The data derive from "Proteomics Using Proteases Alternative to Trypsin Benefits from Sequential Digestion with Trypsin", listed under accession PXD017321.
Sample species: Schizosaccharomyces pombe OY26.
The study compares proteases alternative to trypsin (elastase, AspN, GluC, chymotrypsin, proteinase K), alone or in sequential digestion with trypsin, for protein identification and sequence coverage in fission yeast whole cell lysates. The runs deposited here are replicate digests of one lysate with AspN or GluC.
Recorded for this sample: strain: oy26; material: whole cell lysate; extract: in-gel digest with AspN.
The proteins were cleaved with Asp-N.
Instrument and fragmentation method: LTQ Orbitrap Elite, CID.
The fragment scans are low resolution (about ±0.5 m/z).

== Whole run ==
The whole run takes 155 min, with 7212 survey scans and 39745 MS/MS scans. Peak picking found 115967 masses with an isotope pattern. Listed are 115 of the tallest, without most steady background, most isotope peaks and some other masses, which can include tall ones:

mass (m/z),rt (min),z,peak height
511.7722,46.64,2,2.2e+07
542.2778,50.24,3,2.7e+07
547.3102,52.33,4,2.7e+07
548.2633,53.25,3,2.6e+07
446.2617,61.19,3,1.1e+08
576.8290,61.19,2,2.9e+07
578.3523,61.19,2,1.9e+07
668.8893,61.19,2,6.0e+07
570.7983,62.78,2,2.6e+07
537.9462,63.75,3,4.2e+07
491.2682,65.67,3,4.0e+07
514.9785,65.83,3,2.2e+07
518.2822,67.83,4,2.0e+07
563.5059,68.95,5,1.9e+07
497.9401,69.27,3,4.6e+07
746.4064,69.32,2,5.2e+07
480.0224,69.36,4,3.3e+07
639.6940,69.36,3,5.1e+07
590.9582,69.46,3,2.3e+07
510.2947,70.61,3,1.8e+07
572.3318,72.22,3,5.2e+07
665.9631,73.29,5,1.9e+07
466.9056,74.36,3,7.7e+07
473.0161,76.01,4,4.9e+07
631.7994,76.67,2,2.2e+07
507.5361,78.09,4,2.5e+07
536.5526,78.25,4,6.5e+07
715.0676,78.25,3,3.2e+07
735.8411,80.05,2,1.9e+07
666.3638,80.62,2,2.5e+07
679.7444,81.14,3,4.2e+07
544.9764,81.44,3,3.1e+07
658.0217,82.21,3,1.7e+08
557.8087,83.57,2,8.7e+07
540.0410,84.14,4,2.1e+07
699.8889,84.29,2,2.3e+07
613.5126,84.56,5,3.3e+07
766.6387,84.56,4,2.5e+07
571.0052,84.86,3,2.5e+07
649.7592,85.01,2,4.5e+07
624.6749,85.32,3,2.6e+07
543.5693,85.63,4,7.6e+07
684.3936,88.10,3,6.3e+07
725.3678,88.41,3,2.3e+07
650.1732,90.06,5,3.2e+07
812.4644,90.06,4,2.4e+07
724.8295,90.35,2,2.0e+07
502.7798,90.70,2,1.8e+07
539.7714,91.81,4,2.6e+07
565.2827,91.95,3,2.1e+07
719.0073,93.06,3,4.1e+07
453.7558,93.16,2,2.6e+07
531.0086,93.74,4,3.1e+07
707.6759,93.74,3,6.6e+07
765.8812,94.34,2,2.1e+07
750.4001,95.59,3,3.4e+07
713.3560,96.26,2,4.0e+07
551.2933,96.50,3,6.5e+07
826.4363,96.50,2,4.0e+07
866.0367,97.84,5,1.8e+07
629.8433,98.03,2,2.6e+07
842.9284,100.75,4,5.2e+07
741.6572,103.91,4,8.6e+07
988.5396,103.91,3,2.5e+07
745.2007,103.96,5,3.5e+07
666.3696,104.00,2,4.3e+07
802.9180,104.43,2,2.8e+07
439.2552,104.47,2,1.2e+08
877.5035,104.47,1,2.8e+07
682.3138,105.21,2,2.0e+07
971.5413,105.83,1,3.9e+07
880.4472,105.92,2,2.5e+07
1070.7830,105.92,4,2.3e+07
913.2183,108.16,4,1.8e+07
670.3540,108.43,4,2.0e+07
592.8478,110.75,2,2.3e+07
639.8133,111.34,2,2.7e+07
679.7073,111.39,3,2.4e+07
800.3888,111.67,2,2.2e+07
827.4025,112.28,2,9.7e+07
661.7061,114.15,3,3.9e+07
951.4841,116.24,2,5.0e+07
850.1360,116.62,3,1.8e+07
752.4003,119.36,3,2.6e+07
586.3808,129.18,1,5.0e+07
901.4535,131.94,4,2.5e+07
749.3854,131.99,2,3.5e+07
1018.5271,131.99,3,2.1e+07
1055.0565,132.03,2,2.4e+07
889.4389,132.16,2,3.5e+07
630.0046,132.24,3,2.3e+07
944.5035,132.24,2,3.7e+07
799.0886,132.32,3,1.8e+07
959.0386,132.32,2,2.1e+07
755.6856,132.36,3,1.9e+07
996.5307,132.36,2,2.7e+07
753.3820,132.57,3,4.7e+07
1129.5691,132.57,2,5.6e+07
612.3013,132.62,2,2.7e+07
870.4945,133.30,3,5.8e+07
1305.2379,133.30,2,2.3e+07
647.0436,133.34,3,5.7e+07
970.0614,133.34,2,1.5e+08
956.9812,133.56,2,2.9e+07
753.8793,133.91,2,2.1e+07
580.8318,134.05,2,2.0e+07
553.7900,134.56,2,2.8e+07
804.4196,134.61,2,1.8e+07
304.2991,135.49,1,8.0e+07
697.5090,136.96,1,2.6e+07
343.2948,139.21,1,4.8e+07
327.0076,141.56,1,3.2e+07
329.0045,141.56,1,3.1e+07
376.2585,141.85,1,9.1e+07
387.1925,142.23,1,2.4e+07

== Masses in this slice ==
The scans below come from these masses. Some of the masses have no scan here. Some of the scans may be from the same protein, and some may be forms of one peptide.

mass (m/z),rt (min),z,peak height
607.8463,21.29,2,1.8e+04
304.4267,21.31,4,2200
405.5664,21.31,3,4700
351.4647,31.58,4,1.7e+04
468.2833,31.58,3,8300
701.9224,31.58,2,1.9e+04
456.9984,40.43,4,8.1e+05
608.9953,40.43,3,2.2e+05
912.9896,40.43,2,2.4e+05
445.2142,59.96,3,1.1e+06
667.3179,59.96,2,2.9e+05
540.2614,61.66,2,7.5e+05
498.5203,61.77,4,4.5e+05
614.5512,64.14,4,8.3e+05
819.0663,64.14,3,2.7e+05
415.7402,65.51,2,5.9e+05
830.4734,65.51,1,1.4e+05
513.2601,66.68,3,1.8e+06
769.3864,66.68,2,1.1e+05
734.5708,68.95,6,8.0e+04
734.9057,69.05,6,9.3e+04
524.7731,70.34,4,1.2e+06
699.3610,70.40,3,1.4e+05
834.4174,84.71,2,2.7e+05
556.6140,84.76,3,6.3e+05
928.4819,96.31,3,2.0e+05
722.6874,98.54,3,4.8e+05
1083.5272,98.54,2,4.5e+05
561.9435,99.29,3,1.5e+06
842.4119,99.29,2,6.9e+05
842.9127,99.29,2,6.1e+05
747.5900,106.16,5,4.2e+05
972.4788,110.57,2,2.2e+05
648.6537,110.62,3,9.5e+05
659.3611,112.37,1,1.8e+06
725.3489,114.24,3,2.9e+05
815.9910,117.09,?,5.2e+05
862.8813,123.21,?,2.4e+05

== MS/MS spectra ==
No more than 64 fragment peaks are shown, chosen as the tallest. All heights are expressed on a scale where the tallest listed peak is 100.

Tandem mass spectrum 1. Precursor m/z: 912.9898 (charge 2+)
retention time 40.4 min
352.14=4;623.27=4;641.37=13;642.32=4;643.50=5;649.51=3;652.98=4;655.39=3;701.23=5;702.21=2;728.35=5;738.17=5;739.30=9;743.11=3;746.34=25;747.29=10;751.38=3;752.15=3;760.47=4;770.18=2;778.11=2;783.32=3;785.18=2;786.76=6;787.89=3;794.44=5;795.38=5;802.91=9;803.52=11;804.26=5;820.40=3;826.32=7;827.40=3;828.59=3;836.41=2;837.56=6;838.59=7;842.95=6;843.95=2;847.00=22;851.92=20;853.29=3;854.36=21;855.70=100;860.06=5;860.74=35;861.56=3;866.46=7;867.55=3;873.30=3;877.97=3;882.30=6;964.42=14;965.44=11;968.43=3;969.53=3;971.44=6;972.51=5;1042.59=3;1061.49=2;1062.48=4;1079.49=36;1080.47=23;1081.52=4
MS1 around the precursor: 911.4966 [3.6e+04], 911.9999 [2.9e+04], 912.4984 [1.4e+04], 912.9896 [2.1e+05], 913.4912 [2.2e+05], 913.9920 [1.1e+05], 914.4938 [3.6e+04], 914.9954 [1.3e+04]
Interpretation: DHVFRQAPKPKNTSIS, probability 99%
From: Putative leucine--tRNA ligase, cytoplasmic (lrs1, Q10490)
Annotation:
- 352.14: b3
- 746.34: y7
- 747.29: y7 isotope
- 783.32: b6
- 826.32: a7
- 836.41: b7-18
- 854.36: b7
- 855.70: y15(2+)
- 860.74: b15(2+)
- 971.44: y9
- 972.51: y9 isotope
- 1042.59: y10
- 1061.49: b9-18
- 1062.48: b9-17
- 1079.49: b9
- 1080.47: b9 isotope

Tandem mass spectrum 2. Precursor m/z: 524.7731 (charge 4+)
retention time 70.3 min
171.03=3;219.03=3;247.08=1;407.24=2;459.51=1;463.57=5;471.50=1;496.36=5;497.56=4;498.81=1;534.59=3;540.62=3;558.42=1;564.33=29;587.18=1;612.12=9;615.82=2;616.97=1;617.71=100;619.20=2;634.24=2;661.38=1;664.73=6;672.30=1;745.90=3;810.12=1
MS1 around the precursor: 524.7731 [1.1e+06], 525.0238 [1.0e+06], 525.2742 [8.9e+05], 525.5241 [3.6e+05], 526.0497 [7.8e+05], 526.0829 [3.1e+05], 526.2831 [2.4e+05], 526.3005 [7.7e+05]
Interpretation: DMC[+57.0215]AEFLC[+57.0215]KKLKIQSPK, probability 99%
From: Putative leucine--tRNA ligase, cytoplasmic (lrs1, Q10490)
Annotation:
- 219.03: a2
- 540.62: y13(3+)
- 564.33: y14(3+)
- 617.71: y15(3+)
- 745.90: y12(2+)

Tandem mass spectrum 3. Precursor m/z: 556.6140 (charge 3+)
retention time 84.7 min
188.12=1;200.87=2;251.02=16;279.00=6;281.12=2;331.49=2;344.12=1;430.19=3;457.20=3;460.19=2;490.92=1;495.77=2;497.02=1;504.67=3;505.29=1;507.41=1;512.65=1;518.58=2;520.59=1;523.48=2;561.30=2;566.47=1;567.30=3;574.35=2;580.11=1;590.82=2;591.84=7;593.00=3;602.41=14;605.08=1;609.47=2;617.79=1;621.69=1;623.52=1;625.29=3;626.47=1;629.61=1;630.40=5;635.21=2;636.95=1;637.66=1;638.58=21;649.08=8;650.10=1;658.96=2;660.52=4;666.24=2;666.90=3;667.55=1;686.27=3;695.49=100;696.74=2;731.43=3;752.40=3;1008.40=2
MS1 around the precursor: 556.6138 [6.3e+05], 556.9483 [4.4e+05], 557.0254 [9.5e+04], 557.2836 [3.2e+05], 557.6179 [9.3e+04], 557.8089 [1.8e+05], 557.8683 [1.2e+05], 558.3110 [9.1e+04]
Interpretation: DYGEASWKAVTEKAL, probability 99%
From: Putative leucine--tRNA ligase, cytoplasmic (lrs1, Q10490)
Annotation:
- 251.02: a2
- 279.00: b2
- 430.19: y8(2+)
- 504.67: b9(2+)
- 518.58: y14(3+)
- 523.48: y9(2+)
- 561.30: y5
- 602.41: y11(2+)
- 666.90: y12(2+)
- 695.49: y13(2+)
- 731.43: y7

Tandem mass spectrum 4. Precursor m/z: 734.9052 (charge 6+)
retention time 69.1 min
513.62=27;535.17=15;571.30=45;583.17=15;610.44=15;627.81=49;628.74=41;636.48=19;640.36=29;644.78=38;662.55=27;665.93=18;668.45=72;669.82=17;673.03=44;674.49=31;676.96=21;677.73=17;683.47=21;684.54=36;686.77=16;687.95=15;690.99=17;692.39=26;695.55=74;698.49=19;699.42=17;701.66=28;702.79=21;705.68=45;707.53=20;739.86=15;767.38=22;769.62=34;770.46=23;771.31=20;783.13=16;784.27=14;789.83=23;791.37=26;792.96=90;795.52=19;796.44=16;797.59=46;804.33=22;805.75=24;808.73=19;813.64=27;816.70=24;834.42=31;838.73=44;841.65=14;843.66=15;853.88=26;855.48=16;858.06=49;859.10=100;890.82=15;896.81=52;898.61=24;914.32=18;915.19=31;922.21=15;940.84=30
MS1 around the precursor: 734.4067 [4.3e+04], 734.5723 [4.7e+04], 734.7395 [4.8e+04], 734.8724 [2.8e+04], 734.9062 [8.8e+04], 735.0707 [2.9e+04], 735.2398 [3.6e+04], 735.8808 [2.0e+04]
Interpretation: DVTKHSGKKSKAAAKTAAVKYQFQIMESLGVPRTEIHKFA via the M+3 peak, probability 90%
From: Putative leucine--tRNA ligase, cytoplasmic (lrs1, Q10490)
Annotation:
- 668.45: b6
- 705.68: b14(2+)
- 769.62: b15(2+)
- 859.10: b24(3+)
- 896.81: b25(3+)

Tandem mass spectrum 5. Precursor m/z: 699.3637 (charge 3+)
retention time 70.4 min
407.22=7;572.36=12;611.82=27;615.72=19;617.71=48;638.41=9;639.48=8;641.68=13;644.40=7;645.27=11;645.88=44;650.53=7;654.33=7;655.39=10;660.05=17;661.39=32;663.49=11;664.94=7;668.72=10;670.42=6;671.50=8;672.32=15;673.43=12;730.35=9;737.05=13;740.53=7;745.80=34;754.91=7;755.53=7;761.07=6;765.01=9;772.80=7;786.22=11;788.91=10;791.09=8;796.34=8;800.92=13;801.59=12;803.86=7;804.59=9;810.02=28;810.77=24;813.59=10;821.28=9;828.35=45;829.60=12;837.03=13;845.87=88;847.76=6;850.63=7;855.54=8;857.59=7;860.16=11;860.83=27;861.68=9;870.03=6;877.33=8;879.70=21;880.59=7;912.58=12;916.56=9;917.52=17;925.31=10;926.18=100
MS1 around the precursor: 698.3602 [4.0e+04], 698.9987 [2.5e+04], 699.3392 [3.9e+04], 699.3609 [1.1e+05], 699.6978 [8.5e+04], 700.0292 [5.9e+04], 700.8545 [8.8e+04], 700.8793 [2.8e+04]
Interpretation: DMC[+57.0215]AEFLC[+57.0215]KKLKIQSPK, probability 99%
From: Putative leucine--tRNA ligase, cytoplasmic (lrs1, Q10490)
Annotation:
- 572.36: y5
- 615.72: y10(2+)
- 617.71: y15(3+)
- 661.39: y16(3+)
- 745.80: y12(2+)
- 810.02: y13(2+)
- 813.59: y7
- 845.87: y14(2+)

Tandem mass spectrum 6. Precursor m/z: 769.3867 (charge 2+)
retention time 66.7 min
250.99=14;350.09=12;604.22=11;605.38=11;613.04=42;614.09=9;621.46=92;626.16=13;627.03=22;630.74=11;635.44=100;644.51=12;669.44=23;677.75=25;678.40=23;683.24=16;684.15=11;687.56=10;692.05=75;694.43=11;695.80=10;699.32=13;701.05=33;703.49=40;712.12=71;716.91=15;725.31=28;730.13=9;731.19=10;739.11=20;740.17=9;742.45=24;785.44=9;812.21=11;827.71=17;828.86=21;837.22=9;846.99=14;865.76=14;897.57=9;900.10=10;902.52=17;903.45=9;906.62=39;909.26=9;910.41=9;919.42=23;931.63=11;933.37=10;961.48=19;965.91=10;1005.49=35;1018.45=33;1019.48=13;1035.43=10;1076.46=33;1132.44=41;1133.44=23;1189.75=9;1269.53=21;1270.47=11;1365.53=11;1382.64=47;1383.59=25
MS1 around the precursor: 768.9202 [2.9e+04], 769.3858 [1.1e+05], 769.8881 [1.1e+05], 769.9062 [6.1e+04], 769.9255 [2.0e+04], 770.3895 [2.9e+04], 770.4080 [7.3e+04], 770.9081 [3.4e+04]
Interpretation: DSFVRWQVNHLH, probability 99%
From: Putative leucine--tRNA ligase, cytoplasmic (lrs1, Q10490)
Annotation:
- 350.09: b3
- 635.44: b10(2+)
- 692.05: b11(2+)
- 712.12: y11(2+)
- 919.42: b7
- 933.37: y7
- 1018.45: b8
- 1019.48: b8 isotope
- 1132.44: b9
- 1133.44: b9 isotope
- 1269.53: b10
- 1270.47: b10 isotope
- 1365.53: b11-17
- 1382.64: b11
- 1383.59: b11 isotope

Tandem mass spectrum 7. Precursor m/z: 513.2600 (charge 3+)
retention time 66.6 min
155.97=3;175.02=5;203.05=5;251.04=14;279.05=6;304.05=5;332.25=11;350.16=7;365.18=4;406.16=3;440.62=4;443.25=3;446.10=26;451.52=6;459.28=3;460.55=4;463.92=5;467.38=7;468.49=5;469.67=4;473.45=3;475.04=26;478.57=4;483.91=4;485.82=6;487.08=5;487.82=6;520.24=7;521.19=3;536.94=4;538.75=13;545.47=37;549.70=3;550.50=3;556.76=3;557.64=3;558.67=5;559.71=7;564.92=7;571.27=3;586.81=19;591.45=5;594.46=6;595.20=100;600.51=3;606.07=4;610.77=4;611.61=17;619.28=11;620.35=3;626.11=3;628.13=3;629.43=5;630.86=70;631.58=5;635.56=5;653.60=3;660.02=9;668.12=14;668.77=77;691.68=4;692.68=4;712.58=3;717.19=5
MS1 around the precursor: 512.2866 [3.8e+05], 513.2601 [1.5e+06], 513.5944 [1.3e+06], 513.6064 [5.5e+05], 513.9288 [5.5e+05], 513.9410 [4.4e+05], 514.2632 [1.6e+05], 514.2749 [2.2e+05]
Interpretation: DSFVRWQVNHLH, probability 99%
From: Putative leucine--tRNA ligase, cytoplasmic (lrs1, Q10490)
Annotation:
- 155.97: y1
- 203.05: b2
- 251.04: y2-18
- 332.25: b3-18
- 350.16: b3
- 406.16: y3
- 446.10: y10(3+)
- 475.04: y11(3+)
- 520.24: y4
- 521.19: y4 isotope
- 545.47: y8(2+)
- 595.20: y9(2+)
- 619.28: y5
- 620.35: y5 isotope
- 668.77: y10(2+)

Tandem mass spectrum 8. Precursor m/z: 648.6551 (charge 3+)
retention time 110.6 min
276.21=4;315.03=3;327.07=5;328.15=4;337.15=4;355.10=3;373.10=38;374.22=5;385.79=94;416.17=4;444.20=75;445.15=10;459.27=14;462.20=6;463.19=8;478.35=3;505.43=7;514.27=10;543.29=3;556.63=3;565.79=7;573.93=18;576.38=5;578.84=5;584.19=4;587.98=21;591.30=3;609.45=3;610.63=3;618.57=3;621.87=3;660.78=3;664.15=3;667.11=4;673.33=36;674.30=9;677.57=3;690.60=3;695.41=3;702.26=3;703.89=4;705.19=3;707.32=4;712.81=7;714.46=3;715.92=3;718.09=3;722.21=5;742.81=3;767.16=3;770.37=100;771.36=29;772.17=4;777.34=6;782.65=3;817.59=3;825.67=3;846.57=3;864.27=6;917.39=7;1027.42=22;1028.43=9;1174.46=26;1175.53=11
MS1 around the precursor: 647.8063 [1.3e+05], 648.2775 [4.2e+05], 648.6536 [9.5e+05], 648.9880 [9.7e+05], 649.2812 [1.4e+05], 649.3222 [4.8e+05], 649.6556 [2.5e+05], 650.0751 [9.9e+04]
Interpretation: DAKYWLSYFPPLC[+57.0215]QR, probability 99%
From: Putative leucine--tRNA ligase, cytoplasmic (lrs1, Q10490)
Annotation:
- 315.03: b3
- 337.15: y5(2+)
- 385.79: y6(2+)
- 459.27: y7(2+)
- 463.19: y3
- 514.27: b8(2+)
- 576.38: y4
- 584.19: y9(2+)
- 587.98: b9(2+)
- 673.33: y5
- 674.30: y5 isotope
- 770.37: y6
- 771.36: y6 isotope
- 777.34: b6
- 917.39: y7
- 1027.42: b8
- 1028.43: b8 isotope
- 1174.46: b9
- 1175.53: b9 isotope

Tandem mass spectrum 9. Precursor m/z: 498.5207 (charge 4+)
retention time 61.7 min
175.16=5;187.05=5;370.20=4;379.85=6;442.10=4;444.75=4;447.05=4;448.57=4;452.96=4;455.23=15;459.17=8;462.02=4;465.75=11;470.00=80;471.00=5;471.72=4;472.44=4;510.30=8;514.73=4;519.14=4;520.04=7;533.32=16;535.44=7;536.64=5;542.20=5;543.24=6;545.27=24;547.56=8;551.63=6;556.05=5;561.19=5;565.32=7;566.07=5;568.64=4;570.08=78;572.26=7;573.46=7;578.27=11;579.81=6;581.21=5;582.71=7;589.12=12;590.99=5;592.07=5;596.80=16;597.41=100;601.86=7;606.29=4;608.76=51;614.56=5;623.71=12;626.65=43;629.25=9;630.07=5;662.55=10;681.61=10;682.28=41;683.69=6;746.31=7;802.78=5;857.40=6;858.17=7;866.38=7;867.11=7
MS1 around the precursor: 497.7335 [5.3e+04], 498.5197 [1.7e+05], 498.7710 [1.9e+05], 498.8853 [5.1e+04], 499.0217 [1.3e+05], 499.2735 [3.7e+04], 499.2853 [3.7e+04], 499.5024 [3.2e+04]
Interpretation: DSGKIKFGERYTVYSIK, probability 99%
From: Putative leucine--tRNA ligase, cytoplasmic (lrs1, Q10490)
Annotation:
- 175.16: a2
- 370.20: b4-18
- 455.23: y11(3+)
- 510.30: y4
- 578.27: y14(3+) or b15(3+)
- 579.81: y9(2+)
- 597.41: y15(3+)
- 608.76: y10(2+)
- 629.25: b6
- 682.28: y11(2+)

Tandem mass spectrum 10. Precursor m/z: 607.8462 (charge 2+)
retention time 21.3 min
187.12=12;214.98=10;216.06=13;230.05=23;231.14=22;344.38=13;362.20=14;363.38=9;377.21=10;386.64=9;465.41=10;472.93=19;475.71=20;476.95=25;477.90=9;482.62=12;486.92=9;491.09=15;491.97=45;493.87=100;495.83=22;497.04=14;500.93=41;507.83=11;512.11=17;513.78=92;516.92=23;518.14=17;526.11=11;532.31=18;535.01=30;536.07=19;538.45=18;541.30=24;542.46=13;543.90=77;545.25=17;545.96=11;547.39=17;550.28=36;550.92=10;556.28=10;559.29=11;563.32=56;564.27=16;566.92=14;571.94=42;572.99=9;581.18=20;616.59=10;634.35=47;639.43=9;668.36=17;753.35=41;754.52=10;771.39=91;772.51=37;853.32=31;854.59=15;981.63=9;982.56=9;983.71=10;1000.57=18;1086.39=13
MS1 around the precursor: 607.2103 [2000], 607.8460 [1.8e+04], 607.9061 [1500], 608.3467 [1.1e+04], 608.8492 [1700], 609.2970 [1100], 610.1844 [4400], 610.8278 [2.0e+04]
Interpretation: DVTKHSGKKSK, probability 99%
From: Putative leucine--tRNA ligase, cytoplasmic (lrs1, Q10490)
Annotation:
- 187.12: a2
- 214.98: b2
- 216.06: y2-18
- 362.20: y3
- 500.93: y9(2+)
- 535.01: b10(2+)
- 547.39: y5
- 550.28: y10(2+)
- 581.18: b5
- 634.35: y6
- 668.36: b6
- 771.39: y7
- 772.51: y7 isotope
- 853.32: b8
- 981.63: b9
- 1000.57: y9

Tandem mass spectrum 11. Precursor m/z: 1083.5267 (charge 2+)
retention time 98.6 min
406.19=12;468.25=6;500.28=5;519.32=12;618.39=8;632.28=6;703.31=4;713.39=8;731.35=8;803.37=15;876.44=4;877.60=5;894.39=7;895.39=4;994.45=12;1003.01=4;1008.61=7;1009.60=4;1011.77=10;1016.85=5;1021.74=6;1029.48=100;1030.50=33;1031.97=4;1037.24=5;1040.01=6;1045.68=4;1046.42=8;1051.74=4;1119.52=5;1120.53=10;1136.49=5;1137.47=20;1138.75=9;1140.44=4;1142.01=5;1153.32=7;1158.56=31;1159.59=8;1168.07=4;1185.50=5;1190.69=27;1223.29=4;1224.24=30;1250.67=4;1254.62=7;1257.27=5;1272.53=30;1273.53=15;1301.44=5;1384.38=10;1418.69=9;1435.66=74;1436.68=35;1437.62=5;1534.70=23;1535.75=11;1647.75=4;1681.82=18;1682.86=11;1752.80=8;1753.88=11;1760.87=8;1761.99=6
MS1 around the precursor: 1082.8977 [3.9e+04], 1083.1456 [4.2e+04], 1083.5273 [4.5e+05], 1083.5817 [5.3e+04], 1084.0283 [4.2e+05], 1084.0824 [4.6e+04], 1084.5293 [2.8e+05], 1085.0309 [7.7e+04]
Interpretation: DQGLAFVYNEPEGQVISRSG, probability 99%
From: Putative leucine--tRNA ligase, cytoplasmic (lrs1, Q10490)
Annotation:
- 406.19: y4
- 468.25: b5-17
- 519.32: y5
- 618.39: y6
- 632.28: b6
- 703.31: a7
- 713.39: b7-18
- 731.35: b7
- 803.37: y8
- 876.44: b8-18
- 894.39: b8
- 895.39: b8 isotope
- 1029.48: y10
- 1030.50: y10 isotope
- 1119.52: b10-18
- 1120.53: b10-17
- 1137.47: b10
- 1158.56: y11
- 1159.59: y11 isotope
- 1254.62: y12-18
- 1272.53: y12
- 1273.53: y12 isotope
- 1418.69: y13-17
- 1435.66: y13
- 1436.68: y13 isotope
- 1534.70: y14
- 1535.75: y14 isotope
- 1647.75: b15
- 1681.82: y15
- 1682.86: y15 isotope
- 1752.80: y16
- 1760.87: b16
- 1761.99: b16 isotope

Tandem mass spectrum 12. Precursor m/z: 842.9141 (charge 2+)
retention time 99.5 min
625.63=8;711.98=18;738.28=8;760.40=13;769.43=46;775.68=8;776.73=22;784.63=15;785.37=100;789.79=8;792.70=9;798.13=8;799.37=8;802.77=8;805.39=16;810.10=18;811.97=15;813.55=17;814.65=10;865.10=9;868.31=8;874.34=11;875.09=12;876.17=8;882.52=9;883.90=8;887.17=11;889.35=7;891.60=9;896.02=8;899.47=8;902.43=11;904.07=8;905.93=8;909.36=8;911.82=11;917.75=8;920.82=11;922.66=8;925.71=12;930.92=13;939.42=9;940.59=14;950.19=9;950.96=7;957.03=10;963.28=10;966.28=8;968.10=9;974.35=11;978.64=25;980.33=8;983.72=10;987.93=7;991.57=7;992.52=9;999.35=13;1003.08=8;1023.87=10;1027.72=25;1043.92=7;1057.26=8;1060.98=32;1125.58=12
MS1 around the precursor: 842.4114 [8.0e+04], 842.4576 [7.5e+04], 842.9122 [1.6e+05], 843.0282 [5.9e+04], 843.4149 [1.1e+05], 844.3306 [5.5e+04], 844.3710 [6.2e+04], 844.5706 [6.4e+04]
Interpretation: unidentified

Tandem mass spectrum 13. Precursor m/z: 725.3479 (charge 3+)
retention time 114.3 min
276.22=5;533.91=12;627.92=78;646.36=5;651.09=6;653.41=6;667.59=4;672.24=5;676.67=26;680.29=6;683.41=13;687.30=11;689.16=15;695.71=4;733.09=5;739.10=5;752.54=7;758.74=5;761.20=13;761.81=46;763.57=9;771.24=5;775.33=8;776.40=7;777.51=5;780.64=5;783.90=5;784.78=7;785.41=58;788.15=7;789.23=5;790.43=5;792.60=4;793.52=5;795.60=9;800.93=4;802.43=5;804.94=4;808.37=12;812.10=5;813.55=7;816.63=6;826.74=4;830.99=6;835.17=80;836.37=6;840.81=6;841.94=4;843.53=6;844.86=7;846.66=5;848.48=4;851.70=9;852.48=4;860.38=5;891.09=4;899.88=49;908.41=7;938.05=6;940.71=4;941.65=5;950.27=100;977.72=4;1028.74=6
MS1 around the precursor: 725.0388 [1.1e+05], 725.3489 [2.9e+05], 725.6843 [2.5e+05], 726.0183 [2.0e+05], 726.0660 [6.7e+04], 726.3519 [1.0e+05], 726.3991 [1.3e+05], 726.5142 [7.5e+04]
Interpretation: DC[+57.0215]TEFGLGIDWRRSFITT, probability 90%
From: Putative leucine--tRNA ligase, cytoplasmic (lrs1, Q10490)
Annotation:
- 533.91: y8(2+)
- 676.67: y11(2+)
- 687.30: y17(3+)
- 733.09: y12(2+)
- 761.81: y13(2+)
- 835.17: y14(2+)
- 899.88: y15(2+)
- 950.27: y16(2+)

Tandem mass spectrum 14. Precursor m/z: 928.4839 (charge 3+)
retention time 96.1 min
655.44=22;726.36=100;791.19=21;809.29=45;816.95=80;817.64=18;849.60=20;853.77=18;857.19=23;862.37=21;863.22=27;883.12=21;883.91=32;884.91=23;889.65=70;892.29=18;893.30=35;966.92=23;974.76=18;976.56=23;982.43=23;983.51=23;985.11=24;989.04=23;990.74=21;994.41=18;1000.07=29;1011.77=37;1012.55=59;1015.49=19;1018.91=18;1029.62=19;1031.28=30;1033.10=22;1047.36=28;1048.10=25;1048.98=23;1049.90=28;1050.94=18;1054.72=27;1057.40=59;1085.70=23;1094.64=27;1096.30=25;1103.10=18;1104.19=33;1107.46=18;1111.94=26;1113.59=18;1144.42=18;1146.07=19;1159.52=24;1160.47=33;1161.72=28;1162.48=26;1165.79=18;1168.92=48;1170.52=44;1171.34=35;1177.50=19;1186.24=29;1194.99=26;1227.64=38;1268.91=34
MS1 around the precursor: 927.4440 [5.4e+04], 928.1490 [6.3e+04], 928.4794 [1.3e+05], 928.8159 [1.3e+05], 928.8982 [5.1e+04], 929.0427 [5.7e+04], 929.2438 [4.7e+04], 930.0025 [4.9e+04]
Interpretation: DTLIELEKKYQQKWQEEKAFEV via the M+1 peak, probability 99%
From: Putative leucine--tRNA ligase, cytoplasmic (lrs1, Q10490)
Annotation:
- 809.29: b13(2+)
- 857.19: y13(2+)
- 985.11: y15(2+)
- 1031.28: b16(2+)
- 1159.52: b18(2+)
- 1170.52: y18(2+)
- 1227.64: y19(2+)
- 1268.91: b20(2+)

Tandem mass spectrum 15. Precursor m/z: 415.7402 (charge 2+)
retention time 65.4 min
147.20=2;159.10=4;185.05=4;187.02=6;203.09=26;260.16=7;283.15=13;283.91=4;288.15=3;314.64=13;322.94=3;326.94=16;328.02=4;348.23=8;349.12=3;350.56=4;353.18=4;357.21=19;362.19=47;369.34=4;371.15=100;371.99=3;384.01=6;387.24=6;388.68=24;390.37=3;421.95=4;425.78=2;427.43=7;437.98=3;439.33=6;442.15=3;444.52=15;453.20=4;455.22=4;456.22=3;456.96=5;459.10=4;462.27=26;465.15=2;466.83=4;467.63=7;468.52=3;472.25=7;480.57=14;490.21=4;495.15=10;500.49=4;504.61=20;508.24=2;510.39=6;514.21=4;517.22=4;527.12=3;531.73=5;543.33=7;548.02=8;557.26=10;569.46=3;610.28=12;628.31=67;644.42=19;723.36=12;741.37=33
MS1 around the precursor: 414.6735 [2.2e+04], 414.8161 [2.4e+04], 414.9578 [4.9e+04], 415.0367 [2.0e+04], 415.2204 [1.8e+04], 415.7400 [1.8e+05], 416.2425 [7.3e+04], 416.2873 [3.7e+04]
Interpretation: DATRLALA, probability 99%
From: Putative leucine--tRNA ligase, cytoplasmic (lrs1, Q10490)
Annotation:
- 159.10: a2
- 185.05: y2-18
- 187.02: b2
- 203.09: y2
- 260.16: a3
- 288.15: b3
- 314.64: b6(2+)
- 362.19: b7-18(2+)
- 371.15: b7(2+)
- 387.24: y4
- 543.33: y5
- 557.26: b5
- 610.28: b6-18
- 628.31: b6
- 644.42: y6
- 723.36: b7-18
- 741.37: b7

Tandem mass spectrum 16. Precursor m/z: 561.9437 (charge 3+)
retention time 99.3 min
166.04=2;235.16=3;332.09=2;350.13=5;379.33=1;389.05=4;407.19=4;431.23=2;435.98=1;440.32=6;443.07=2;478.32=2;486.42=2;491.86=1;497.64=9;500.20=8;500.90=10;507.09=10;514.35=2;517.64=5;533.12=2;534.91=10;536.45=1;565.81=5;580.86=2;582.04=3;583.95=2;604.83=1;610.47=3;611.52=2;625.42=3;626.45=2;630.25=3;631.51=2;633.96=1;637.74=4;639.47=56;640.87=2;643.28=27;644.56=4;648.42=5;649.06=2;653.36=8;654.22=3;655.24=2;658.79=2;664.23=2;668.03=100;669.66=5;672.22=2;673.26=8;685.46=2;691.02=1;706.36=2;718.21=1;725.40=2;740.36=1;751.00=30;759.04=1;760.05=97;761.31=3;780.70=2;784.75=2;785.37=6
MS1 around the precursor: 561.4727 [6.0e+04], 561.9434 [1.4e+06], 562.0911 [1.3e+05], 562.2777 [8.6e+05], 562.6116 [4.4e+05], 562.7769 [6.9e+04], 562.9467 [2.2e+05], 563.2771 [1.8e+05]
Interpretation: DRLSREIEMFGPSF, probability 99%
From: Putative leucine--tRNA ligase, cytoplasmic (lrs1, Q10490)
Annotation:
- 166.04: y1
- 235.16: y2-18
- 332.09: y3-18
- 350.13: y3
- 407.19: y4
- 500.20: b8(2+)
- 507.09: b13(3+)
- 565.81: b9(2+)
- 639.47: b10(2+)
- 668.03: b11(2+)
- 751.00: b13-18(2+)
- 760.05: b13(2+)

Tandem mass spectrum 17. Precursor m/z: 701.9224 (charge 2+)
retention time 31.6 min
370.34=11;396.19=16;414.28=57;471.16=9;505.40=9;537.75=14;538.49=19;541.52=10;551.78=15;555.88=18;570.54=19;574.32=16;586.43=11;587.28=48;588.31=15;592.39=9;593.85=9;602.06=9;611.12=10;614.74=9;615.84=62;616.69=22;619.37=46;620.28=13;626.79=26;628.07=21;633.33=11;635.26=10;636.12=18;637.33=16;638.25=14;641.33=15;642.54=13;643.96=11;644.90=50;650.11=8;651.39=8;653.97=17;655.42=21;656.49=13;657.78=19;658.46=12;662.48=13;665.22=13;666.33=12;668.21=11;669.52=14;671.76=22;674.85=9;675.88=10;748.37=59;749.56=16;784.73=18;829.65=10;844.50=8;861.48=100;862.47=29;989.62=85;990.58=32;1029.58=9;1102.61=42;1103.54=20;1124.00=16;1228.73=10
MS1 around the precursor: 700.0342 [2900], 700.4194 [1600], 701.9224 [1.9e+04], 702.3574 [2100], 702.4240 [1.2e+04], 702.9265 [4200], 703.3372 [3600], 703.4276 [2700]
Interpretation: TAKLKLENTTKR, probability 99%
From: Putative leucine--tRNA ligase, cytoplasmic (lrs1, Q10490)
Annotation:
- 396.19: b4-18
- 414.28: b4
- 505.40: y4
- 615.84: y10(2+)
- 619.37: y5
- 620.28: y5 isotope
- 651.39: y11(2+)
- 655.42: b6
- 748.37: y6
- 749.56: y6 isotope
- 844.50: y7-17
- 861.48: y7
- 862.47: y7 isotope
- 989.62: y8
- 990.58: y8 isotope
- 1102.61: y9
- 1103.54: y9 isotope
- 1228.73: b11

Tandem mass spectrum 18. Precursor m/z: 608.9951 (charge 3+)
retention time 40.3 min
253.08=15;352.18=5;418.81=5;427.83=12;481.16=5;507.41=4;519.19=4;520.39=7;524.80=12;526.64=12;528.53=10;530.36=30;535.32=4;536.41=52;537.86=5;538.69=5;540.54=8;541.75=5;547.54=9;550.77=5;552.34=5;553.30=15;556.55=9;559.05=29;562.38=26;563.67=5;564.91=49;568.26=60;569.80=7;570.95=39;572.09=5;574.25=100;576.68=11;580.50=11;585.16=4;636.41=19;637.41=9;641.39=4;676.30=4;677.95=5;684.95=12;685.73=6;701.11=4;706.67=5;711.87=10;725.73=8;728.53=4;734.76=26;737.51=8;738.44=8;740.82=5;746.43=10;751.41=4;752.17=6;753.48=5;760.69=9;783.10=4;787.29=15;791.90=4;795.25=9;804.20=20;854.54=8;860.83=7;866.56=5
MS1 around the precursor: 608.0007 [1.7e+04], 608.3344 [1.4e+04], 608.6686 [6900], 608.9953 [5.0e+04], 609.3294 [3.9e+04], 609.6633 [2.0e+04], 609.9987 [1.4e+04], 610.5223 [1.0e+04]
Same neutral mass as scan 1, at another charge and at about the same time. The peaks in common include that scan's b3, b7 and y7.
Interpretation: DHVFRQAPKPKNTSIS, probability 99%
From: Putative leucine--tRNA ligase, cytoplasmic (lrs1, Q10490)
Annotation:
- 253.08: b2
- 352.18: b3
- 427.83: b7(2+)
- 536.41: b14(3+)
- 540.54: b9(2+)
- 570.95: y15(3+)
- 574.25: b15(3+)
- 737.51: y13(2+)
- 746.43: y7
- 760.69: b13(2+)
- 787.29: y14(2+)
- 804.20: b14(2+)
- 854.54: b7

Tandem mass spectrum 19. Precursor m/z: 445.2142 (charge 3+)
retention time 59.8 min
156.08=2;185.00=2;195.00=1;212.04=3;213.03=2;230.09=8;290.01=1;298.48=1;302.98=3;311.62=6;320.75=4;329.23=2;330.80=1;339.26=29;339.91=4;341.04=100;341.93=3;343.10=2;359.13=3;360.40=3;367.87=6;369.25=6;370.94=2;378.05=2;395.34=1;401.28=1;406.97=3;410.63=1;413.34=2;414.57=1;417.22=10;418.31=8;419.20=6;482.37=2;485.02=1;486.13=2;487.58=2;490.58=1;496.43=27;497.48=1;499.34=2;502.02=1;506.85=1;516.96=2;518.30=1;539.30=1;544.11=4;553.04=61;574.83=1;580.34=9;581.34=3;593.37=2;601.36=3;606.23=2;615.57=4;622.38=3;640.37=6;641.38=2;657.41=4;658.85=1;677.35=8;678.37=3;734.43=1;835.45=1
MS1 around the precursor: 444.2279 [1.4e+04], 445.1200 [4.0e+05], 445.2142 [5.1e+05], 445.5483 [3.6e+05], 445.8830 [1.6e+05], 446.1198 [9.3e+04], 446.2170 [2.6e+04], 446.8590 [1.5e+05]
Interpretation: DNLRTGPYNFH, probability 99%
From: Putative leucine--tRNA ligase, cytoplasmic (lrs1, Q10490)
Annotation:
- 212.04: b2-18
- 230.09: b2
- 339.26: y5(2+)
- 367.87: y6(2+)
- 417.22: y3
- 482.37: b4-17
- 496.43: y8(2+)
- 499.34: b4
- 553.04: y9(2+)
- 580.34: y4
- 581.34: y4 isotope
- 640.37: b6-17
- 641.38: b6-17 isotope
- 657.41: b6
- 677.35: y5
- 678.37: y5 isotope

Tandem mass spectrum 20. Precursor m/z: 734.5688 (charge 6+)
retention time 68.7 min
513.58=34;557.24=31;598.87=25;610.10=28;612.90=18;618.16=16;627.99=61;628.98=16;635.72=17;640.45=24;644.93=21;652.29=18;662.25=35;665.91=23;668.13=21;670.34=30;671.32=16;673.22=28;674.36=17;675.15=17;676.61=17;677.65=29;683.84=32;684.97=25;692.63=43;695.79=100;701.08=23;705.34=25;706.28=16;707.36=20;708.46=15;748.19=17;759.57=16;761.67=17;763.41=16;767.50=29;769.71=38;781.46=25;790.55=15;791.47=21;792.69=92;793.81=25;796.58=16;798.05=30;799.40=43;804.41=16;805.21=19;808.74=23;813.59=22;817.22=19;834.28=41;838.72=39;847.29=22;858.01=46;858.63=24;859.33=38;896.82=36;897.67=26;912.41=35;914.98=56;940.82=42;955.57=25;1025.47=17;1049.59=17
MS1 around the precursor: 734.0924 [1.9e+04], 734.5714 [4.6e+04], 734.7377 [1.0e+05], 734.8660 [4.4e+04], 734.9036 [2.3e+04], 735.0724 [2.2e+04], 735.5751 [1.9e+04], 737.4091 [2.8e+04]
Interpretation: DVTKHSGKKSKAAAKTAAVKYQFQIMESLGVPRTEIHKFA via the M+1 peak, probability 25%; DVTKHSGKKSKAAAKTAAVKYQ[+0.9840]FQIMESLGVPRTEIHKFA, probability 20%; DVTKHSGKKSKAAAKTAAVKYQFQ[+0.9840]IMESLGVPRTEIHKFA, probability 15%
From: Putative leucine--tRNA ligase, cytoplasmic (lrs1, Q10490), if the peptide is right
Annotation for the first candidate:
- 598.87: b11(2+)
- 670.34: b20(3+) or b13(2+)
- 707.36: b7-18
- 769.71: b15(2+)
- 896.82: b25(3+)
- 940.82: b19(2+)

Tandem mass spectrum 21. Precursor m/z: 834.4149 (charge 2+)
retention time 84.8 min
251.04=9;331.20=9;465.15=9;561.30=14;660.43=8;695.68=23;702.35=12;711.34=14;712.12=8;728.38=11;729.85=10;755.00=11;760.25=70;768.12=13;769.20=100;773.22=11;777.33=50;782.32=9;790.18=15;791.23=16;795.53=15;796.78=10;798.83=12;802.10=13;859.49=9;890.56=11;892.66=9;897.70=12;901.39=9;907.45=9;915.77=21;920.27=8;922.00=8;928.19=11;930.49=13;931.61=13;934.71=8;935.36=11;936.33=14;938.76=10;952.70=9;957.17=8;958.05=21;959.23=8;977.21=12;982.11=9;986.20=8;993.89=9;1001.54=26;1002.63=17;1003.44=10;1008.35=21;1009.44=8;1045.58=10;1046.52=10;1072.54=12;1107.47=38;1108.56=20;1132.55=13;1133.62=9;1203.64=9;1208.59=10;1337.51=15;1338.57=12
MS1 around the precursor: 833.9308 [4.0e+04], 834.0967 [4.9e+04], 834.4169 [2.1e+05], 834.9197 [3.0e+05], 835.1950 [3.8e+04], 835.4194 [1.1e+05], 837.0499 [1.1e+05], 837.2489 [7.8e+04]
Interpretation: DYGEASWKAVTEKAL, probability 99%
From: Putative leucine--tRNA ligase, cytoplasmic (lrs1, Q10490)
Annotation:
- 251.04: a2
- 331.20: y3
- 465.15: b4
- 561.30: y5
- 769.20: b14(2+)
- 777.33: y14(2+)
- 791.23: b7-18
- 859.49: y8
- 920.27: b8-17
- 1008.35: b9
- 1009.44: b9 isotope
- 1045.58: y9
- 1107.47: b10
- 1108.56: b10 isotope
- 1132.55: y10
- 1133.62: y10 isotope
- 1203.64: y11
- 1208.59: b11
- 1337.51: b12
- 1338.57: b12 isotope

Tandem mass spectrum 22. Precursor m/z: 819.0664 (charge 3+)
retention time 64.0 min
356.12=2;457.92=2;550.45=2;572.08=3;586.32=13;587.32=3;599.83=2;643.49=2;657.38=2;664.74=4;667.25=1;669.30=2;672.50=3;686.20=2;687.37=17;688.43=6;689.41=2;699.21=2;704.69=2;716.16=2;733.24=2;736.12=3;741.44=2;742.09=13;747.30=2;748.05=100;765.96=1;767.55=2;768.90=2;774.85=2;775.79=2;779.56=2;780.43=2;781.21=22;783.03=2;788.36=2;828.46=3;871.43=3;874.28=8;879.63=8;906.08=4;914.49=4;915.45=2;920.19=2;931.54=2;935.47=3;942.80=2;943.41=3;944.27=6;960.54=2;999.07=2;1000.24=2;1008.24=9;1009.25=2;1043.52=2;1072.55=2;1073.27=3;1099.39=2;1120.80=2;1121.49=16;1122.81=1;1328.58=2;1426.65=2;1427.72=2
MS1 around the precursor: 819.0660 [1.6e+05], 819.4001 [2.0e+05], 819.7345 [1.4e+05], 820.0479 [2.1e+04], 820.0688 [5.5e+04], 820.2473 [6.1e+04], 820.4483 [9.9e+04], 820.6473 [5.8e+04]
Interpretation: DVPEEKEEEVEVEVKTPNARE, probability 99%
From: Putative leucine--tRNA ligase, cytoplasmic (lrs1, Q10490)
Annotation:
- 572.08: y10(2+)
- 586.32: y5
- 587.32: y5 isotope
- 657.38: b11(2+)
- 672.50: y17(3+)
- 686.20: y12(2+)
- 687.37: y6
- 688.43: y6 isotope
- 748.05: y19(3+)
- 781.21: y20(3+)
- 879.63: y15(2+)
- 914.49: y8
- 915.45: y8 isotope
- 935.47: b16(2+)
- 943.41: y16(2+)
- 999.07: y17-18(2+)
- 1008.24: y17(2+)
- 1043.52: y9
- 1072.55: y18(2+)
- 1121.49: y19(2+)

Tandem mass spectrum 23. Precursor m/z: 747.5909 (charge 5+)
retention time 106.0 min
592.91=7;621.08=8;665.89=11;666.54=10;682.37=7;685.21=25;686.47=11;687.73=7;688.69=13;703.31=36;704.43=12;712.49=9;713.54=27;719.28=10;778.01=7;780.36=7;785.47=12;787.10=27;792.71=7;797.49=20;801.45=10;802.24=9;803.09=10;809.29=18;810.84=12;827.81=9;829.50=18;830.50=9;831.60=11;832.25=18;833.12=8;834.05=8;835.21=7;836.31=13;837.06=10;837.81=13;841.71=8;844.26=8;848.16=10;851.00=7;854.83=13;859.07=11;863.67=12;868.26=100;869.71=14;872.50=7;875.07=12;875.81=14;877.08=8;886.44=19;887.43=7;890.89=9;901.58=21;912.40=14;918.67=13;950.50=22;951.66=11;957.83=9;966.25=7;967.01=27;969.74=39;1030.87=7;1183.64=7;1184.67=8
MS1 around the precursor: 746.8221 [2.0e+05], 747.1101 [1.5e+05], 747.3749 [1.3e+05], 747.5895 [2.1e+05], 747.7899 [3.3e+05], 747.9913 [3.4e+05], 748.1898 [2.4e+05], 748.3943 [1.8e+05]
Interpretation: DRKSGEGVGPQEYTGIKMEVLEFPEAARKALQSI, probability 90%
From: Putative leucine--tRNA ligase, cytoplasmic (lrs1, Q10490)
Annotation:
- 621.08: b12(2+)
- 797.49: y7-18
- 829.50: b8
- 830.50: b8 isotope
- 886.44: b9 or y8
- 1030.87: y18(2+)
- 1183.64: y11

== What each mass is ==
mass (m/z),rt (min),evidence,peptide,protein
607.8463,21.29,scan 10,DVTKHSGKKSK,lrs1
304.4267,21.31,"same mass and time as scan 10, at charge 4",DVTKHSGKKSK,lrs1
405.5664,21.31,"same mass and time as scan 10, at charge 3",DVTKHSGKKSK,lrs1
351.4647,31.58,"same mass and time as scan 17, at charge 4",TAKLKLENTTKR,lrs1
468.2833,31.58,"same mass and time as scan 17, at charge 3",TAKLKLENTTKR,lrs1
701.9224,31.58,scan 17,TAKLKLENTTKR,lrs1
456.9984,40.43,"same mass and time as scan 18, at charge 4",DHVFRQAPKPKNTSIS,lrs1
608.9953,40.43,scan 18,DHVFRQAPKPKNTSIS,lrs1
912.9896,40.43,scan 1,DHVFRQAPKPKNTSIS,lrs1
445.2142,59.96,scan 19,DNLRTGPYNFH,lrs1
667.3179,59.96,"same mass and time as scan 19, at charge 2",DNLRTGPYNFH,lrs1
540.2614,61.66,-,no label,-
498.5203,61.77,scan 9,DSGKIKFGERYTVYSIK,lrs1
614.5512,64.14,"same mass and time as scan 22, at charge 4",DVPEEKEEEVEVEVKTPNARE,lrs1
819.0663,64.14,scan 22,DVPEEKEEEVEVEVKTPNARE,lrs1
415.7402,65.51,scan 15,DATRLALA,lrs1
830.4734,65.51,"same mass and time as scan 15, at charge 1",DATRLALA,lrs1
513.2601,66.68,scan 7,DSFVRWQVNHLH,lrs1
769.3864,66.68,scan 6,DSFVRWQVNHLH,lrs1
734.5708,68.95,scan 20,DVTKHSGKKSKAAAKTAAVKYQFQIMESLGVPRTEIHKFA via the M+1 peak (only a guess),"lrs1, if the peptide is right"
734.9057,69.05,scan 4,DVTKHSGKKSKAAAKTAAVKYQFQIMESLGVPRTEIHKFA via the M+3 peak,lrs1
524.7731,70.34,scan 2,DMC[+57.0215]AEFLC[+57.0215]KKLKIQSPK,lrs1
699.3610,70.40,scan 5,DMC[+57.0215]AEFLC[+57.0215]KKLKIQSPK,lrs1
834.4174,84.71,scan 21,DYGEASWKAVTEKAL,lrs1
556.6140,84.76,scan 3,DYGEASWKAVTEKAL,lrs1
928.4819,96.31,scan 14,DTLIELEKKYQQKWQEEKAFEV via the M+1 peak,lrs1
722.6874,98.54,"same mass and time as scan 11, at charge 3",DQGLAFVYNEPEGQVISRSG,lrs1
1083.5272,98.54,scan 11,DQGLAFVYNEPEGQVISRSG,lrs1
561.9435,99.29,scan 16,DRLSREIEMFGPSF,lrs1
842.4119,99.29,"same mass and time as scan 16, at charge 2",DRLSREIEMFGPSF,lrs1
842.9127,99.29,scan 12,no label,-
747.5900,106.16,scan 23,DRKSGEGVGPQEYTGIKMEVLEFPEAARKALQSI,lrs1
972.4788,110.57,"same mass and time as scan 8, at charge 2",DAKYWLSYFPPLC[+57.0215]QR,lrs1
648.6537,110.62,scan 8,DAKYWLSYFPPLC[+57.0215]QR,lrs1
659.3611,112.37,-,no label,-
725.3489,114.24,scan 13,DC[+57.0215]TEFGLGIDWRRSFITT,lrs1
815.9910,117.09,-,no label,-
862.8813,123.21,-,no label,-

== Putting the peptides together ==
- Scans 1, 2, 3, 4, 5, 6, 7, 8, 9, 10, 11, 13, 14, 15, 16, 17, 18, 19, 21, 22 and 23: 17 peptides of Putative leucine--tRNA ligase, cytoplasmic (lrs1, Q10490). These scans cover residues 15-48, 123-230, 237-265, 274-307, 463-479, 524-543, 557-571, 659-674, 758-765 and 803-813 of its 1111 residues. Scan 20 may belong here too.